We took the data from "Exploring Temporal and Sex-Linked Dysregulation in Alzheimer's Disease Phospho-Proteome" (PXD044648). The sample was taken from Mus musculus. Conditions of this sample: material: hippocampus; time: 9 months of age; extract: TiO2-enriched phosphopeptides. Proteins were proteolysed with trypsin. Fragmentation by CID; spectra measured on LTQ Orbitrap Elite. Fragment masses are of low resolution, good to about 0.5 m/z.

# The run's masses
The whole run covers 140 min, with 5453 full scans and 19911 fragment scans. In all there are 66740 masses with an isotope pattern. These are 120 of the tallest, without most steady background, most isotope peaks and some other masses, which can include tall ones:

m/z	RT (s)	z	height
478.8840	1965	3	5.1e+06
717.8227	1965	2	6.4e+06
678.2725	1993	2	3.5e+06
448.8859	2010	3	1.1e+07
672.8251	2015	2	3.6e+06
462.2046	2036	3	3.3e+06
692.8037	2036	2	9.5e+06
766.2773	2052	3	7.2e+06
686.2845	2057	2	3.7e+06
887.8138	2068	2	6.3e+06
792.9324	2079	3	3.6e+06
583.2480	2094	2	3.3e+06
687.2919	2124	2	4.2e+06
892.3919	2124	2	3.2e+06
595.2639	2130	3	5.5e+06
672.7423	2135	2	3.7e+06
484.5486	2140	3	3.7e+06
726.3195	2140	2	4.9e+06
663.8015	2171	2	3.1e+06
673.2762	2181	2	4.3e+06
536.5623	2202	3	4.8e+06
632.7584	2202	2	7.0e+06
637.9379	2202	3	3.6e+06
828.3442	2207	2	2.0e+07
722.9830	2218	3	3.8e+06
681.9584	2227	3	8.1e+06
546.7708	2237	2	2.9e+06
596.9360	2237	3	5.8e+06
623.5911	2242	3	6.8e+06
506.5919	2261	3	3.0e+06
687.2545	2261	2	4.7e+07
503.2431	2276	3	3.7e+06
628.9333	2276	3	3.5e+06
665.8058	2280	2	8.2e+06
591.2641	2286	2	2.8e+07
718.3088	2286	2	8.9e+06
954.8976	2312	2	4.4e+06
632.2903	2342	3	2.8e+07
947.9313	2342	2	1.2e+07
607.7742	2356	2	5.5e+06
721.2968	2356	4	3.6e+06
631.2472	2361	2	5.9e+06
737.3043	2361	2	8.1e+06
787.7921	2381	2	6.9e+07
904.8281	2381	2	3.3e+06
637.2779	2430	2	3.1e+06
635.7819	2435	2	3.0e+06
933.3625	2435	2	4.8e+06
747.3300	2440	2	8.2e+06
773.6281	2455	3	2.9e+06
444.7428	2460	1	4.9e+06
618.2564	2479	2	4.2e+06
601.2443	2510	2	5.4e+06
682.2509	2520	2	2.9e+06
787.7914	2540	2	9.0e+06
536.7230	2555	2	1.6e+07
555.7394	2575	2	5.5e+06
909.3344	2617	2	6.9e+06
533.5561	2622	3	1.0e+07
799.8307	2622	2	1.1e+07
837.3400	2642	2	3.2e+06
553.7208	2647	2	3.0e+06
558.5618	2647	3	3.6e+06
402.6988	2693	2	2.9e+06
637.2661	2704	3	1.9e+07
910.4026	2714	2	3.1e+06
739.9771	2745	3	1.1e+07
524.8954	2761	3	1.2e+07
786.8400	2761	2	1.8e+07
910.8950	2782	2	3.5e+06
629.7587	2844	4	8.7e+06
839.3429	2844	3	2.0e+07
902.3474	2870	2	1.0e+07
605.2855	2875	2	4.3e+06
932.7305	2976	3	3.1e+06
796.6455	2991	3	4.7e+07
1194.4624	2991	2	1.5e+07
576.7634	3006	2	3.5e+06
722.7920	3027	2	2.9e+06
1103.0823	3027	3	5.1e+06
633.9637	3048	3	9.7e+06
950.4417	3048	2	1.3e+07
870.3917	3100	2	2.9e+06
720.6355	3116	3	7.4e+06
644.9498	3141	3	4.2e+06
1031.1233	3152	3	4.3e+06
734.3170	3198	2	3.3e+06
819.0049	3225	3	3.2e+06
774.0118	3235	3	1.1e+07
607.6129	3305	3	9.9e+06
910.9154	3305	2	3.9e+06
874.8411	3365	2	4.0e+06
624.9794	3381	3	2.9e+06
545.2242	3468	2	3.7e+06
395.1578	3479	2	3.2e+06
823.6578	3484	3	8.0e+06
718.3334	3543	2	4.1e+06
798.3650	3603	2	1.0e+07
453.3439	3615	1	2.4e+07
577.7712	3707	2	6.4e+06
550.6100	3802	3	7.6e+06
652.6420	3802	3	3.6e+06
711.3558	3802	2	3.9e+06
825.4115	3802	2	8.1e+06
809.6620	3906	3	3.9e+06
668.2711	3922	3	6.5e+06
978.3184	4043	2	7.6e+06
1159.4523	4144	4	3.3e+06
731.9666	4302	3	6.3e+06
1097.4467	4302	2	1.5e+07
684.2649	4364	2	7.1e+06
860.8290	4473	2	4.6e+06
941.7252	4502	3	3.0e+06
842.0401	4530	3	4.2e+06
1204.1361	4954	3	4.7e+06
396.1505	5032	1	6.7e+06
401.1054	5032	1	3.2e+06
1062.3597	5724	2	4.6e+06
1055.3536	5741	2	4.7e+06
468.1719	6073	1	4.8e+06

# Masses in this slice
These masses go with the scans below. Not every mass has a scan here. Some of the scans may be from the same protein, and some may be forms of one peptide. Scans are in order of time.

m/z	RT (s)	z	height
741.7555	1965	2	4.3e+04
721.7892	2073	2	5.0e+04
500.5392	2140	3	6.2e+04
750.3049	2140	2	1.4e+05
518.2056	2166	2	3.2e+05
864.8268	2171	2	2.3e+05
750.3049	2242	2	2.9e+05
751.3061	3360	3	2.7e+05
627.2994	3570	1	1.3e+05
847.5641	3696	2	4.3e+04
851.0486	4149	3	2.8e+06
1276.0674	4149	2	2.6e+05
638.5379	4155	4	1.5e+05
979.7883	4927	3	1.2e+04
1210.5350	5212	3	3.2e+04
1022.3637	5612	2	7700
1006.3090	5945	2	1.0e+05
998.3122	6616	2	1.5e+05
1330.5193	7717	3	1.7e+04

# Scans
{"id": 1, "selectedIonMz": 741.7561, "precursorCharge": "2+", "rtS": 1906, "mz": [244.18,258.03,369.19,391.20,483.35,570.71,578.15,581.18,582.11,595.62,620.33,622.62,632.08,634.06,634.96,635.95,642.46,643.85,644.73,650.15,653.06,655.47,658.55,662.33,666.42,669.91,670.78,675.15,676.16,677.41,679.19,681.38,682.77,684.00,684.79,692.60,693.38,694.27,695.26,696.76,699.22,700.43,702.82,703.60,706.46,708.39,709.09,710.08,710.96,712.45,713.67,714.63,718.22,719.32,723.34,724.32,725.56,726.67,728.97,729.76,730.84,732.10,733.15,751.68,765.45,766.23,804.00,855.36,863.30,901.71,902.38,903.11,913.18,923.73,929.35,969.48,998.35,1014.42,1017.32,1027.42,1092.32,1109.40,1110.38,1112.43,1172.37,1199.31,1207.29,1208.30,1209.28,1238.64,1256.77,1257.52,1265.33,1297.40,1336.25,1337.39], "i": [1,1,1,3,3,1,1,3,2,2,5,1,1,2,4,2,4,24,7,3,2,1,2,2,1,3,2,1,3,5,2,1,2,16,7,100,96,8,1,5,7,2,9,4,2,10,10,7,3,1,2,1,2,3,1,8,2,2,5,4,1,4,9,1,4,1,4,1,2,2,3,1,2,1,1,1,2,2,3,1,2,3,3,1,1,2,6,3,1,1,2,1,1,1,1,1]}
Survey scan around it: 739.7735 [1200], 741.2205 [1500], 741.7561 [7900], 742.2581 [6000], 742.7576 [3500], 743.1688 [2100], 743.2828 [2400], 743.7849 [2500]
Annotated peaks:
  391.20 y3
  620.33 y5
  902.38 y7
  1017.32 y8
  581.18 b5
  1092.32 b9
  1207.29 b10
  483.35 b5-H3PO4
  650.15 b6-H3PO4
  765.45 b7-H3PO4
  1109.40 b10-H3PO4
  692.60 parent-H3PO4 2+
  582.11 b5 13C
  1208.30 b10 13C
Best hit: KGS(ph)LDS(ph)DNDDEK 0.99
Source protein: Anion exchange protein (Slc4a4, E9Q8N8)

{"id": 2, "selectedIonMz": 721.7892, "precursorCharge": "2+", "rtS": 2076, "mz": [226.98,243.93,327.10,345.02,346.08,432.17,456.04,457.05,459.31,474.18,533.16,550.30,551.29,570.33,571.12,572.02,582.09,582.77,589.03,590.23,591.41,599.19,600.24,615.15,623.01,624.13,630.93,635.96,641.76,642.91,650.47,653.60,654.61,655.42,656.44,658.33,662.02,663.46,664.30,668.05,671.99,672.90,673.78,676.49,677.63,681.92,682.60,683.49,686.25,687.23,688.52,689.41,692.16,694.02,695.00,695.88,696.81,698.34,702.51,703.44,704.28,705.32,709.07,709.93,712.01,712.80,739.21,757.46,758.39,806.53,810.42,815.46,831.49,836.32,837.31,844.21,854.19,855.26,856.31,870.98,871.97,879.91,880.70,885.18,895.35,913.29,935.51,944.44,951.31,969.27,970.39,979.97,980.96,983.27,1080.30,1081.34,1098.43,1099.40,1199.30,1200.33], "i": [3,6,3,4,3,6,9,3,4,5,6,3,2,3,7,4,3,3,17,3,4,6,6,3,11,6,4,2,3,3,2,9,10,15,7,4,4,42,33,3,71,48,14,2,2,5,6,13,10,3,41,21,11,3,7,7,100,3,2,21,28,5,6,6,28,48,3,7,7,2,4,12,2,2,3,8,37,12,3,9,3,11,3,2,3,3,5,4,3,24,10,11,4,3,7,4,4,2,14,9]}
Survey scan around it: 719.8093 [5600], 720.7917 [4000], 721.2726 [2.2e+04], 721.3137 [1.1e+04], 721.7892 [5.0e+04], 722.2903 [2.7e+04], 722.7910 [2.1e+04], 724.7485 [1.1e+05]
Annotated peaks:
  432.17 y4
  599.19 y5
  854.19 y8
  969.27 y9
  1098.43 y10
  1199.30 y11
  243.93 b2
  345.02 b3
  474.18 b4
  589.03 b5
  844.21 b8
  582.09 y5-NH3
  951.31 y9-H2O
  226.98 b2-NH3
  327.10 b3-H2O
  456.04 b4-H2O
  571.12 b5-H2O
  913.29 b9-H3PO4
  686.25 y6 or b6
  712.80 parent-H2O 2+
  590.23 b5 13C
  855.26 y8 13C
  970.39 y9 13C
  1099.40 y10 13C
  1200.33 y11 13C
Best hit: DQTEDPASS(ph)PTSK 0.95
Source protein: Transmembrane protein 132E (Tmem132e, Q6IEE6)

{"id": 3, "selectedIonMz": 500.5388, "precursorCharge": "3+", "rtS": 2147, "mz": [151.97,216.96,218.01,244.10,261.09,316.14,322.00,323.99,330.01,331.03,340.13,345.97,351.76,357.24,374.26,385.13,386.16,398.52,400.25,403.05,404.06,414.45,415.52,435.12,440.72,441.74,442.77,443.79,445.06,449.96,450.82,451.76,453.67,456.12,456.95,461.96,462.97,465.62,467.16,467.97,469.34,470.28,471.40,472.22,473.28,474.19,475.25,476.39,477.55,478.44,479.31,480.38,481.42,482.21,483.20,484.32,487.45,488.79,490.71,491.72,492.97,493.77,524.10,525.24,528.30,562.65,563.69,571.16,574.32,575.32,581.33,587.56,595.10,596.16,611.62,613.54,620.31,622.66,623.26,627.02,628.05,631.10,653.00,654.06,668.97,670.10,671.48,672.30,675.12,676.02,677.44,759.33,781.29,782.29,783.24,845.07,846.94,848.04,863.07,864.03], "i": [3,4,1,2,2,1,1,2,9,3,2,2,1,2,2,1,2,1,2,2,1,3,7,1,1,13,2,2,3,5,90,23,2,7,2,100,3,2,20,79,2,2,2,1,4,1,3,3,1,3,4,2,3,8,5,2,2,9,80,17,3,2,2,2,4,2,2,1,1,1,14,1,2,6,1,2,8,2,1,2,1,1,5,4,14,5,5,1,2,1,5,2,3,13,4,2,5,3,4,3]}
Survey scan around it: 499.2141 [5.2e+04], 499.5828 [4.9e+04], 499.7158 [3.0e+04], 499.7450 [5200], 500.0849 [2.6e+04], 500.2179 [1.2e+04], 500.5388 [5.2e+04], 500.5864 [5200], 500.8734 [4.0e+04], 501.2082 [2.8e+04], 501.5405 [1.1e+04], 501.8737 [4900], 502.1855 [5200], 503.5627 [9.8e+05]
Annotated peaks:
  528.30 b8 2+
  563.69 b9 2+
  620.31 b10 2+
  677.44 b11 2+
  467.97 parent-H3PO4 3+
Best hit: HMQM(ox)SS(ph)QEALNK 0.98
Source protein: Voltage-dependent R-type calcium channel subunit alpha-1E (Cacna1e, Q61290)

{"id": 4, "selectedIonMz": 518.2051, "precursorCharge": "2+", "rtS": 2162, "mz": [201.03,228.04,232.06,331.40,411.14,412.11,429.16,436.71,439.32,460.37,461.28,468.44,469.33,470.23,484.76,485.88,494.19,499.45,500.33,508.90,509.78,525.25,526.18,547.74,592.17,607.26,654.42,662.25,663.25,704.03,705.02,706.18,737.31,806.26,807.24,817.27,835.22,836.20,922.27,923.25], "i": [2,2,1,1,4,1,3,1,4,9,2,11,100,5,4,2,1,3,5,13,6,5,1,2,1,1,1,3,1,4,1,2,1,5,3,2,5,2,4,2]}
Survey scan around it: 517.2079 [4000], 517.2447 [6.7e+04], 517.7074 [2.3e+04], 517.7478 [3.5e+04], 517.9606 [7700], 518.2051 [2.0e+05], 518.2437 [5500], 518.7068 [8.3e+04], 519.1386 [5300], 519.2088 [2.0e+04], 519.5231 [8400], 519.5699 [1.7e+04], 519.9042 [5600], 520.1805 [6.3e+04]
Annotated peaks:
  429.16 y3
  835.22 y6
  922.27 y7
  201.03 b2
  411.14 y3-H2O
  494.19 y4-H3PO4
  737.31 y6-H3PO4
  817.27 y6-H2O
  469.33 parent-H3PO4 2+
  508.90 parent-H2O 2+
  836.20 y6 13C
  923.25 y7 13C
Best hit: ISENYS(ph)DK 0.99
Source protein: Anion exchange protein (Slc4a4, E9Q8N8)

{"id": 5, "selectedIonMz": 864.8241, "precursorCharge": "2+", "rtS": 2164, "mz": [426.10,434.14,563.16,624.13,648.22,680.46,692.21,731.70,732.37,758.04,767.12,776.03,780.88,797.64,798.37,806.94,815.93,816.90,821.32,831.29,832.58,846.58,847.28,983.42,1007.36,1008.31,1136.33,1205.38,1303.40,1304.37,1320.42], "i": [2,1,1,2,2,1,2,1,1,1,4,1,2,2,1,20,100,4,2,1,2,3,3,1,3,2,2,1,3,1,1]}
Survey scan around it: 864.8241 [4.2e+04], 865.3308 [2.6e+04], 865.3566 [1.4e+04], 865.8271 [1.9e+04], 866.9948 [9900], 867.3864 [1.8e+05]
Annotated peaks:
  434.14 y4
  563.16 y5
  692.21 y6
  821.32 y7
  1007.36 y9
  1303.40 y11
  426.10 b5
  1205.38 y11-H3PO4
  1320.42 y12-H3PO4
  767.12 y15-H3PO4 2+
  806.94 y15-H2O 2+
  624.13 b7-H3PO4
  815.93 parent-H3PO4 2+
  1008.31 y9 13C
  1304.37 y11 13C
Best hit: PAAADS(ph)EGEEEEDTAK 0.99
Source protein: a variant or close relative of ATP-binding cassette sub-family F member 1 (Abcf1, Q6P542)

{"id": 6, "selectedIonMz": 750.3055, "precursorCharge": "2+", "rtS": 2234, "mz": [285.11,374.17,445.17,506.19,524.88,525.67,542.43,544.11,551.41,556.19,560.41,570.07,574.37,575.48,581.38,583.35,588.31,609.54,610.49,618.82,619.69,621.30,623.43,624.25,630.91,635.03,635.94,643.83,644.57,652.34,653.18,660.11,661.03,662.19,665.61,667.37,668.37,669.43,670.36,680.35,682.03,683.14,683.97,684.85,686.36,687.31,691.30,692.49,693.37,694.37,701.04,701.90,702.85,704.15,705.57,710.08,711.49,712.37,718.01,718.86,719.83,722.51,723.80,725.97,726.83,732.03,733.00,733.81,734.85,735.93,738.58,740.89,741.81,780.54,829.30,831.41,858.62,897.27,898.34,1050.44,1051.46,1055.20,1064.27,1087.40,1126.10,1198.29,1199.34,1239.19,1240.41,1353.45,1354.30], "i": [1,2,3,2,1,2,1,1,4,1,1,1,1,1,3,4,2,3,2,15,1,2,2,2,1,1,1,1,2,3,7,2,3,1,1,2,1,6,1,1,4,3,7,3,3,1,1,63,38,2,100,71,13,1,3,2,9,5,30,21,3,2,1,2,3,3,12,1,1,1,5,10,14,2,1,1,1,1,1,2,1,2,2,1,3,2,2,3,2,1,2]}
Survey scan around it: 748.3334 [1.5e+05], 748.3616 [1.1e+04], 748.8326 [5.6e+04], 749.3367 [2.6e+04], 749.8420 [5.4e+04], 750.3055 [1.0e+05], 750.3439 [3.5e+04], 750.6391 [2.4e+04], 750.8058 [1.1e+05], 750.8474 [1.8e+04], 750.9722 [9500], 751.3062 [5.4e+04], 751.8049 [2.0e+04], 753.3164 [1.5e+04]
Annotated peaks:
  445.17 y4
  682.03 y11 2+
  711.49 b5
  1055.20 b8
  701.04 parent-H3PO4 2+
  740.89 parent-H2O 2+
  712.37 b5 13C
Best hit: HM(ox)QMS(ph)SQEALNK 0.60; else HM(ox)QMSS(ph)QEALNK 0.30; else HMQM(ox)S(ph)SQEALNK 0.05
The site of the modification is ambiguous.
Source protein: Voltage-dependent R-type calcium channel subunit alpha-1E (Cacna1e, Q61290)

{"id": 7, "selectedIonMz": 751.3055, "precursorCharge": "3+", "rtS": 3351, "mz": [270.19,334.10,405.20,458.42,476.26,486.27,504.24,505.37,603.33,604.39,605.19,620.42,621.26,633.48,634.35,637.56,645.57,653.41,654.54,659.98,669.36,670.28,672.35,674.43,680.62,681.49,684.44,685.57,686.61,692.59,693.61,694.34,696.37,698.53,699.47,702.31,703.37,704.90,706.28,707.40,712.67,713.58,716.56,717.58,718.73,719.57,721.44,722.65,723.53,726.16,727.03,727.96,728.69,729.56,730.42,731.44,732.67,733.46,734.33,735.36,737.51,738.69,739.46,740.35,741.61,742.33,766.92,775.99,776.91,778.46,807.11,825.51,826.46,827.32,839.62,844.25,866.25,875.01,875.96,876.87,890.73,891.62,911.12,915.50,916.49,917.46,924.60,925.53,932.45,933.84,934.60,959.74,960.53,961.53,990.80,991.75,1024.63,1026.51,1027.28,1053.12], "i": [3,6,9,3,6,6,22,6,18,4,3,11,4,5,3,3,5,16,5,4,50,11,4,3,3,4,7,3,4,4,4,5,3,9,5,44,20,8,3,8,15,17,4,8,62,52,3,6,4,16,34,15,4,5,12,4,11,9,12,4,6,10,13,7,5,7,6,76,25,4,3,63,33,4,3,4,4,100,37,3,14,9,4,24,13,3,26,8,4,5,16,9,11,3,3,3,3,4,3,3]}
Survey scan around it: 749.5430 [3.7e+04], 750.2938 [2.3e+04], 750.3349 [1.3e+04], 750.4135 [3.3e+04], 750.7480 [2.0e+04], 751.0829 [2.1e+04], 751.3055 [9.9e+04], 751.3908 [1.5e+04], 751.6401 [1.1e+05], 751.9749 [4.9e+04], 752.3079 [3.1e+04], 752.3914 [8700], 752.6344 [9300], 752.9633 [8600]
Annotated peaks:
  672.35 y5
  844.25 y7
  669.36 y12 2+
  775.99 y14 2+
  875.01 y16 2+
  924.60 y17 2+
  959.74 y18 2+
  334.10 b3
  405.20 b4
  504.24 b5
  603.33 b6
  702.31 b7
  915.50 b9
  704.90 b14 2+
  698.53 y13-H3PO4 2+
  727.03 y14-H3PO4 2+
  620.42 y12-H3PO4 2+ or y11 2+
  825.51 y15 2+ or b17-H3PO4 2+
  718.73 parent-H3PO4 3+
  604.39 b6 13C
  703.37 b7 13C
  916.49 b9 13C
Best hit: FGEAVVVGRPGS(ph)GDGDS(ph)DQSR 0.60; else FGEAVVVGRPGS(ph)GDGDSDQS(ph)R 0.35
The site of the modification is ambiguous.
Source protein: Voltage-dependent R-type calcium channel subunit alpha-1E (Cacna1e, Q61290)

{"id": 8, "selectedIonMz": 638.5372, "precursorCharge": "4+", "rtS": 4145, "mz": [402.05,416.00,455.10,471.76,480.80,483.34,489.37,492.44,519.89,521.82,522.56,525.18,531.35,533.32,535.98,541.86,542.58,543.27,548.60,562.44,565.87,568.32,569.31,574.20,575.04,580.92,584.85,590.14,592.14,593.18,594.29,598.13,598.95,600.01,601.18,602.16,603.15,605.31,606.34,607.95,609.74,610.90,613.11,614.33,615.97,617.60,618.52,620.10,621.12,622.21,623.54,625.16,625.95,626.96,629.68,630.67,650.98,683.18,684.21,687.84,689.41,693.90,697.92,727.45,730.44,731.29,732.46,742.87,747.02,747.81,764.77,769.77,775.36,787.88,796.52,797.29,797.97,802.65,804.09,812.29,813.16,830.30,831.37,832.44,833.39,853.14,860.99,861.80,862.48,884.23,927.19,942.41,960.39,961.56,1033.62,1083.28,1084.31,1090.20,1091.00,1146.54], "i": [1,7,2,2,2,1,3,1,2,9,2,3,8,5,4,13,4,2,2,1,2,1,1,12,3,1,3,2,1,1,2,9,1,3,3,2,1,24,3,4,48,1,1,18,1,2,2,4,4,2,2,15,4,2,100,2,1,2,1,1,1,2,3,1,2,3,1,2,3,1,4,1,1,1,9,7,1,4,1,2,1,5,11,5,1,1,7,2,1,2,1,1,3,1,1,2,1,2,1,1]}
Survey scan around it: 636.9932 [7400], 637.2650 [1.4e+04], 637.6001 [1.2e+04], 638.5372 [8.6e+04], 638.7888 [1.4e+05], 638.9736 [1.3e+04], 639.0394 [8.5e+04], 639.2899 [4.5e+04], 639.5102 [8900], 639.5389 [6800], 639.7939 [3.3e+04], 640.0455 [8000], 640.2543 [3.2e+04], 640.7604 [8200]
Annotated peaks:
  730.44 y6
  831.37 y7
  960.39 y8
  683.18 b6
  812.29 b7
  796.52 b13 2+
  860.99 b14 2+
  697.92 b12-H3PO4 2+
  614.33 parent-H3PO4 4+
  813.16 b7 13C
  832.44 y7 13C
  961.56 y8 13C
Best hit: GSYM(ox)EVEDNRS(ph)QVETEDLILK 0.75; else GS(ph)YM(ox)EVEDNRSQVETEDLILK 0.20
The site of the modification is ambiguous.
Source protein: Aquaporin-4 (Aqp4, A0A5F8MQ17)

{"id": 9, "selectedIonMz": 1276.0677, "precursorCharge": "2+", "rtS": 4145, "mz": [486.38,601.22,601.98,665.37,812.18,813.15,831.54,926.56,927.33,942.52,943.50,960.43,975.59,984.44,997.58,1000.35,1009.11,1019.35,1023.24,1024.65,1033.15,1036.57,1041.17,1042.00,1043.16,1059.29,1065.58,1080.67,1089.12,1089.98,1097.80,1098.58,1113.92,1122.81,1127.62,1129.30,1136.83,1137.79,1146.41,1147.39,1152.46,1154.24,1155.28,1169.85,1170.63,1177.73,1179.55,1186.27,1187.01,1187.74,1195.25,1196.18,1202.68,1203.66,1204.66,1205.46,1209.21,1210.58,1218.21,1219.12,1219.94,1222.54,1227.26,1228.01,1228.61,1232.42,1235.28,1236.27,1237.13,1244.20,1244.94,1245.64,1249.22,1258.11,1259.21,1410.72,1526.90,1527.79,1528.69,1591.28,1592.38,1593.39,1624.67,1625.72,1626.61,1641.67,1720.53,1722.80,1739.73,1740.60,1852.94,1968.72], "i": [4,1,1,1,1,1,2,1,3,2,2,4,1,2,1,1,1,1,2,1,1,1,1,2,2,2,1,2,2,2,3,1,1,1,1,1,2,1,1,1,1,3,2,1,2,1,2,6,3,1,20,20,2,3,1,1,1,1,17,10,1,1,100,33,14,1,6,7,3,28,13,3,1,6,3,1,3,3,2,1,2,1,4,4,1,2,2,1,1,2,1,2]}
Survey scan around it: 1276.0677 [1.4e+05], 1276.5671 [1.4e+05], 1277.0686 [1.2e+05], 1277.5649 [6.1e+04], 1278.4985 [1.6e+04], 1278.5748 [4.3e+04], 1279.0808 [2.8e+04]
Annotated peaks:
  486.38 y4
  831.54 y7
  960.43 y8
  1624.67 y13
  927.33 b8
  1526.90 y13-H3PO4
  1195.25 y19-H2O 2+
  1154.24 b20-H3PO4 2+
  1227.26 parent-H3PO4 2+
  1527.79 y13-H3PO4 13C
  1625.72 y13 13C
Best hit: GSYM(ox)EVEDNRS(ph)QVETEDLILK 0.99
Source protein: Aquaporin-4 (Aqp4, A0A5F8MQ17)

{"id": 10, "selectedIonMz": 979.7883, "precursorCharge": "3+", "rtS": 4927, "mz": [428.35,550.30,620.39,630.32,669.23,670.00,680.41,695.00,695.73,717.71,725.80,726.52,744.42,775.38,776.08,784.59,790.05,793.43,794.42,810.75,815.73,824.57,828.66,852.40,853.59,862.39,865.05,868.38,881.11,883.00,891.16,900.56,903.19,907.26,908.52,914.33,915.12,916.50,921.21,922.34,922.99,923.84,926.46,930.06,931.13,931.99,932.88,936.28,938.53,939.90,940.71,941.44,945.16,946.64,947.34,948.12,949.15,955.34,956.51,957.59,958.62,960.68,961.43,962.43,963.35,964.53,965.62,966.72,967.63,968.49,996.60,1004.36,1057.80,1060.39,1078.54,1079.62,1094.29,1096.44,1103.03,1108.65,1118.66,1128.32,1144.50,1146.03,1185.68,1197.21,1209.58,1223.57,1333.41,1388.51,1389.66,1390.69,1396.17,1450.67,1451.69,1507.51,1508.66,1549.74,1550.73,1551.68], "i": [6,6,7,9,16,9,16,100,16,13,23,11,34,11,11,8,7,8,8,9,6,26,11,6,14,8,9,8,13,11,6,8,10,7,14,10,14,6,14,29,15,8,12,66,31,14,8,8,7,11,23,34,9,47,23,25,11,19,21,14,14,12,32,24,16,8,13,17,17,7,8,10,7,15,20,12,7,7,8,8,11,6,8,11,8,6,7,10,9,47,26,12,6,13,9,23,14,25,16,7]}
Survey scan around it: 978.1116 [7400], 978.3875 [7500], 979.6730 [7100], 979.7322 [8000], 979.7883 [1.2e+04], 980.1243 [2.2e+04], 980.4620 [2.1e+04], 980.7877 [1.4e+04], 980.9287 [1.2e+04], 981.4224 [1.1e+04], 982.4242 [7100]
Annotated peaks:
  428.35 y4
  630.32 y6
  1388.51 y13
  695.00 y13 2+
  744.42 y14 2+
  865.05 y17 2+
  1057.80 y21 2+
  1096.44 b10
  1209.58 b11
  1450.67 b14
  725.80 b14 2+
  1549.74 b15
  883.00 b18-H3PO4 2+
  775.38 b15 2+ or b16-H3PO4 2+
  946.64 parent-H3PO4 3+
  1389.66 y13 13C
  1451.69 b14 13C
  1550.73 b15 13C
Best hit: QVS(ph)VTNDGSQLGALVPSEC(cam)GDLSDPALK 0.50; else QVSVT(ph)NDGSQLGALVPSEC(cam)GDLSDPALK 0.25; else QVSVTNDGS(ph)QLGALVPSEC(cam)GDLSDPALK 0.10
The site of the modification is ambiguous.
Source protein: IQ motif and SEC7 domain-containing protein 1 (Iqsec1, Q8R0S2)

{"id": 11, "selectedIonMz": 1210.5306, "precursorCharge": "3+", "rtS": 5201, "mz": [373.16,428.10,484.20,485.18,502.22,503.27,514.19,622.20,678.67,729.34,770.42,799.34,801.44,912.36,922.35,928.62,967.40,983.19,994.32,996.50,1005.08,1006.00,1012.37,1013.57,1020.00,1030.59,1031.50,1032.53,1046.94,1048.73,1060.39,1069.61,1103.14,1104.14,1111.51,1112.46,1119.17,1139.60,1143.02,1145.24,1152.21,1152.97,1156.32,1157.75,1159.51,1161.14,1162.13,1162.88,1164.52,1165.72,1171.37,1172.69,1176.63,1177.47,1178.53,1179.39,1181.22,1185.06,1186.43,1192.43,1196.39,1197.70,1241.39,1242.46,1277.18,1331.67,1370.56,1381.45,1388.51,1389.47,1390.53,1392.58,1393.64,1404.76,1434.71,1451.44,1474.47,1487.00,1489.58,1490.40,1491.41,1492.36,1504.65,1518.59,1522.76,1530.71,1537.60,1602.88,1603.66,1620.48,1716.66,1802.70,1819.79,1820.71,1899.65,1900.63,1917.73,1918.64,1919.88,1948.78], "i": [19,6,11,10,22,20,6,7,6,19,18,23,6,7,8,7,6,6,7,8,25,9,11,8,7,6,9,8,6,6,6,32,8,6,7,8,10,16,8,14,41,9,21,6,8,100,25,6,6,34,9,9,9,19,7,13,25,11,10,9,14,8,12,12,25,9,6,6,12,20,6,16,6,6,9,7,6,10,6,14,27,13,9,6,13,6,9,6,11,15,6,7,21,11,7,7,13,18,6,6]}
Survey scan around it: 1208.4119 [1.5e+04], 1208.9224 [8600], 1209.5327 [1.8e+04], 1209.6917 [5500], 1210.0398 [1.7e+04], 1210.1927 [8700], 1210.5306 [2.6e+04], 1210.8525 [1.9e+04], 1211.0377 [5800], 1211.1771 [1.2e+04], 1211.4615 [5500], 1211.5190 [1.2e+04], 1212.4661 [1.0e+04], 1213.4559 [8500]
Annotated peaks:
  729.34 y6
  1005.08 y19 2+
  1069.61 y20 2+
  1119.17 y21 2+
  1451.44 y26 2+
  1487.00 y27 2+
  1392.58 b12
  1491.41 b13
  1620.48 b14
  1917.73 b17
  1060.39 y20-H2O 2+
  983.19 b9-H2O
  1899.65 b17-H2O
  1185.06 b22-H2O 2+
  1145.24 b22-H3PO4 2+ or y10
  1177.47 parent-H3PO4 3+
  1393.64 b12 13C
  1492.36 b13 13C
  1900.63 b17-H2O 13C
  1918.64 b17 13C
Best hit: DS(ph)DSGDALC(cam)DLYVEPEASPATLPATEDPPC(cam)LSR selected as M+1 0.45; else DSDS(ph)GDALC(cam)DLYVEPEASPATLPATEDPPC(cam)LSR selected as M+1 0.40
The site of the modification is ambiguous.
Source protein: APC membrane recruitment protein 2 (Amer2, Q8CCJ4)

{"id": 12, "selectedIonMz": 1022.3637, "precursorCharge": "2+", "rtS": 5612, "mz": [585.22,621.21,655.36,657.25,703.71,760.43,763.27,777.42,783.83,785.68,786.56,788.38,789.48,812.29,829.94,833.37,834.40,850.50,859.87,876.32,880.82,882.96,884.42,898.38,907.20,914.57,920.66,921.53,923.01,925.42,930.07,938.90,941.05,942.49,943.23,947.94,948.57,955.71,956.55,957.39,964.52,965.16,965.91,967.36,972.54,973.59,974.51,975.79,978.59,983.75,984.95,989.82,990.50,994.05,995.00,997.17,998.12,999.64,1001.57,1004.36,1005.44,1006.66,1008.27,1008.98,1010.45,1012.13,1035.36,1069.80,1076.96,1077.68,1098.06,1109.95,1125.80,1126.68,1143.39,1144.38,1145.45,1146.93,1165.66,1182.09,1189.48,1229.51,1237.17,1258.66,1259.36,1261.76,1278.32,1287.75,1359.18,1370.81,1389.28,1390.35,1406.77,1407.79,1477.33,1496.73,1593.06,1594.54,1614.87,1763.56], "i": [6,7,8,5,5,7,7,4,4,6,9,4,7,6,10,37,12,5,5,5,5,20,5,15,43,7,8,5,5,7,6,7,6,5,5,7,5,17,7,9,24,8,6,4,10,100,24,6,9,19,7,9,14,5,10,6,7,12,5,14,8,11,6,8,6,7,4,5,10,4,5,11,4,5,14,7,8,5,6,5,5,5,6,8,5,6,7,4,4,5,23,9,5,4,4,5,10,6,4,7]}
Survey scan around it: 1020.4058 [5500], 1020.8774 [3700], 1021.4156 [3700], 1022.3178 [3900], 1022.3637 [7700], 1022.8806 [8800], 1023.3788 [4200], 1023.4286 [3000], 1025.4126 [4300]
Annotated peaks:
  1145.45 y10
  812.29 b6
  1143.39 b9
  1389.28 b11
  1763.56 b15
  955.71 b16 2+
  585.22 b5-H3PO4
  997.17 b8-NH3
  833.37 b15-H3PO4 2+
  907.20 b16-H3PO4 2+
  973.59 parent-H3PO4 2+
  1144.38 b9 13C
  1390.35 b11 13C
Best hit: KEES(ph)EESDEDMGFGLFD 0.65; else KEESEES(ph)DEDMGFGLFD 0.20
The site of the modification is ambiguous.
Source protein: Large ribosomal subunit protein uL10 (Rplp0, P14869)

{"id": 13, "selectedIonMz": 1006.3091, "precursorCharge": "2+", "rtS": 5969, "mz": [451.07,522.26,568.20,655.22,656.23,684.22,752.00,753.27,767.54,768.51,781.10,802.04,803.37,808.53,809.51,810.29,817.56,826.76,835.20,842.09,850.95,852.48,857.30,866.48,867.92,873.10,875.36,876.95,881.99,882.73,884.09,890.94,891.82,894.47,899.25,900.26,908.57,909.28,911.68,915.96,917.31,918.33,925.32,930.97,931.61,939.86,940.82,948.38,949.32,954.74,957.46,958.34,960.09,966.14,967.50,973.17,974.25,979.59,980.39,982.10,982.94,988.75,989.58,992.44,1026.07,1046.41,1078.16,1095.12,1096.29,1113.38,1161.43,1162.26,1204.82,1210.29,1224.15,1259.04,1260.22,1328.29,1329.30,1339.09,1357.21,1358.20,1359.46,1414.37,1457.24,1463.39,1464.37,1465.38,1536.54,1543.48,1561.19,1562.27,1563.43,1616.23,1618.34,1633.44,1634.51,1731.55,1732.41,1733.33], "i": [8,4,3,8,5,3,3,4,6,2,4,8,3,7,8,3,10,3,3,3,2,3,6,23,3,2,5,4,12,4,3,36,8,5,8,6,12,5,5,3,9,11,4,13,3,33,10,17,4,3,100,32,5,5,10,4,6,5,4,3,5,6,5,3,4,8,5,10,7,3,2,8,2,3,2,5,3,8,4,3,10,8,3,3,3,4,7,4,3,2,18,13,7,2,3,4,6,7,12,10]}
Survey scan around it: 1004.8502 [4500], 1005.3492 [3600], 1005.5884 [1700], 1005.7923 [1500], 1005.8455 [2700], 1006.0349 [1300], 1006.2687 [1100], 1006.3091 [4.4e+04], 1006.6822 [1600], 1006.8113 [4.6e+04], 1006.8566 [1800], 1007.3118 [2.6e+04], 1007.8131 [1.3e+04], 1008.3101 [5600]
Annotated peaks:
  451.07 y4
  655.22 y6
  802.04 y7
  917.31 y8
  1328.29 y11
  966.14 b7
  1095.12 b8
  1210.29 b9
  1357.21 b10
  1561.19 b12
  1618.34 b13
  899.25 y8-H2O
  1359.46 y12-H3PO4
  1339.09 b10-H2O
  1463.39 b12-H3PO4
  1633.44 b14-H3PO4
  890.94 b15-H3PO4 2+
  957.46 parent-H3PO4 2+
  900.26 y8-H2O 13C
  1096.29 b8 13C
  1329.30 y11 13C
  1358.20 b10 13C
  1562.27 b12 13C
Best hit: EES(ph)EES(ph)DEDM(ox)GFGLFD 0.99
Source protein: Large ribosomal subunit protein uL10 (Rplp0, P14869)

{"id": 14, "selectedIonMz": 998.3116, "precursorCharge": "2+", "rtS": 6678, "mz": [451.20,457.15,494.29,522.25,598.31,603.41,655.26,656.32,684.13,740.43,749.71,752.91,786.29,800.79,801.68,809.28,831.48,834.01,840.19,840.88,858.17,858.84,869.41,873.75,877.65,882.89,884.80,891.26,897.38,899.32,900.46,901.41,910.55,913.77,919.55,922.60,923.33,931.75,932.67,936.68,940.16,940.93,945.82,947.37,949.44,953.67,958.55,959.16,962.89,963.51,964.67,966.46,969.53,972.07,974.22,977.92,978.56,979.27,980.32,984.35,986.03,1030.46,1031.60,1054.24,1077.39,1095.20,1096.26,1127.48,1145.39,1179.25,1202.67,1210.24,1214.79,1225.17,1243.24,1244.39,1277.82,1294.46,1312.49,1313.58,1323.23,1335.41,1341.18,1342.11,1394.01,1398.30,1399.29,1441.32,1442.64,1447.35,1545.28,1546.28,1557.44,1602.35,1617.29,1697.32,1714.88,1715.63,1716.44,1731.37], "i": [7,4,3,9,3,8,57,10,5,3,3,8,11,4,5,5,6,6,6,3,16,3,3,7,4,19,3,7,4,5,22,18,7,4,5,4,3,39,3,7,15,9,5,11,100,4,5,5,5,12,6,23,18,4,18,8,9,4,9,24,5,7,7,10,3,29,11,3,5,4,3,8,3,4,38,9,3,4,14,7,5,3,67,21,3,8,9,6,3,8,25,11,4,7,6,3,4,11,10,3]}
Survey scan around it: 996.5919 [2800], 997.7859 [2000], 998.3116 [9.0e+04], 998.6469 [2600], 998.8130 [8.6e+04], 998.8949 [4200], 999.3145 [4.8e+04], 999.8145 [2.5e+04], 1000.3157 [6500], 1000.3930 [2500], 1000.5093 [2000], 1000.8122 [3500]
Against scan 13, this peptide measures about 15.99 Da lighter. Shared peaks include scan 13's b8, b9, y4 and y6. Shifted by that mass: scan 13's b10 to 1341.18, b12 to 1545.28, b13 to 1602.35, y7 to 786.29, y11 to 1312.49.
Annotated peaks:
  451.20 y4
  598.31 y5
  655.26 y6
  786.29 y7
  1030.46 y9
  1145.39 y10
  1312.49 y11
  1441.32 y12
  684.13 b5
  1095.20 b8
  1210.24 b9
  1341.18 b10
  1398.30 b11
  1545.28 b12
  1602.35 b13
  1715.63 b14
  1127.48 y10-H2O
  1294.46 y11-H2O
  457.15 b4-H3PO4
  1243.24 b10-H3PO4
  1323.23 b10-H2O
  1447.35 b12-H3PO4
  1697.32 b14-H2O
  949.44 parent-H3PO4 2+
  656.32 y6 13C
  1096.26 b8 13C
  1244.39 b10-H3PO4 13C
  1313.58 y11 13C
  1342.11 b10 13C
  1546.28 b12 13C
  1716.44 b14 13C
Best hit: EES(ph)EES(ph)DEDMGFGLFD 0.99
Source protein: Large ribosomal subunit protein uL10 (Rplp0, P14869)

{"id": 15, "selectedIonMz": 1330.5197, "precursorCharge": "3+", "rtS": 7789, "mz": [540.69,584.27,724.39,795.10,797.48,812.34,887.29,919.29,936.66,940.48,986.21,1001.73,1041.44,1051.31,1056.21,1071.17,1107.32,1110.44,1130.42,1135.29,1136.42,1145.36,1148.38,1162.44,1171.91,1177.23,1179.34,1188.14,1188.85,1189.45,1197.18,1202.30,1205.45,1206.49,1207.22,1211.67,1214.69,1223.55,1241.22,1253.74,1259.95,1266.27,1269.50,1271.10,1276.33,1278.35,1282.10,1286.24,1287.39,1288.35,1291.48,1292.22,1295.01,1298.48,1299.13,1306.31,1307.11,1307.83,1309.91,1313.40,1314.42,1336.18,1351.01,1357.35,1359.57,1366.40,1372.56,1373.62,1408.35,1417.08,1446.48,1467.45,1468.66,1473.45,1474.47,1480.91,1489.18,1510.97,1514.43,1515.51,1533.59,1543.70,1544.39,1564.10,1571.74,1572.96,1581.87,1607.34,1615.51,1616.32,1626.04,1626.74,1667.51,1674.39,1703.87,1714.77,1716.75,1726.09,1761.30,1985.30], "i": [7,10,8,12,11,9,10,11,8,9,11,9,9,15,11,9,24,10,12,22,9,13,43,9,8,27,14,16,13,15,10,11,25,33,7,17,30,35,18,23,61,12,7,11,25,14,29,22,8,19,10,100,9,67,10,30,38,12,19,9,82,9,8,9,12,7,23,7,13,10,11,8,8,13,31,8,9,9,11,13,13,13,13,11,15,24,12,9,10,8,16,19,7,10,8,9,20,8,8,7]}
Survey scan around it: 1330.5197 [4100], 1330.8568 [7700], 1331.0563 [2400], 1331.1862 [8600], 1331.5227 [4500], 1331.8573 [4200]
Annotated peaks: no assignments
Best hit: unidentified

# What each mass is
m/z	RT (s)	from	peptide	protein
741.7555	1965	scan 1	KGS(ph)LDS(ph)DNDDEK	Slc4a4
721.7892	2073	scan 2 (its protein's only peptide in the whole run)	DQTEDPASS(ph)PTSK	Tmem132e (rests on one peptide)
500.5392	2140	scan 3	HMQM(ox)SS(ph)QEALNK	Cacna1e
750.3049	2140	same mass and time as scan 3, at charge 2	HMQM(ox)SS(ph)QEALNK	Cacna1e
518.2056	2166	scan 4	ISENYS(ph)DK	Slc4a4
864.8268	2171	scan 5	PAAADS(ph)EGEEEEDTAK	a variant or close relative of Abcf1
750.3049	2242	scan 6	HM(ox)QMS(ph)SQEALNK (site uncertain)	Cacna1e
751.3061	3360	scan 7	FGEAVVVGRPGS(ph)GDGDS(ph)DQSR (site uncertain)	Cacna1e
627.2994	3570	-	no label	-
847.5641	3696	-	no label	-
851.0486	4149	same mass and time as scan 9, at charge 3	GSYM(ox)EVEDNRS(ph)QVETEDLILK	Aqp4
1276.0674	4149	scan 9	GSYM(ox)EVEDNRS(ph)QVETEDLILK	Aqp4
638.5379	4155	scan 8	GSYM(ox)EVEDNRS(ph)QVETEDLILK (site uncertain)	Aqp4
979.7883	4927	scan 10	QVS(ph)VTNDGSQLGALVPSEC(cam)GDLSDPALK (site uncertain)	Iqsec1
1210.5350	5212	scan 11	DS(ph)DSGDALC(cam)DLYVEPEASPATLPATEDPPC(cam)LSR selected as M+1 (site uncertain)	Amer2
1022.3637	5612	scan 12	KEES(ph)EESDEDMGFGLFD (site uncertain)	Rplp0
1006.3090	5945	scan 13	EES(ph)EES(ph)DEDM(ox)GFGLFD	Rplp0
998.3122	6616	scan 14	EES(ph)EES(ph)DEDMGFGLFD	Rplp0
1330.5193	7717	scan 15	no label	-

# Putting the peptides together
- Scans 1 and 4: 2 peptides of Anion exchange protein (Slc4a4, E9Q8N8). These scans cover residues 60-67 and 1024-1035 of its 1094 residues.
- Scans 3, 6 and 7: 2 peptides of Voltage-dependent R-type calcium channel subunit alpha-1E (Cacna1e, Q61290). These scans cover residues 4-24 and 789-800 of its 2272 residues.
- Scans 12, 13 and 14: 2 peptides of Large ribosomal subunit protein uL10 (Rplp0, P14869). These scans cover residues 301-317 of its 317 residues.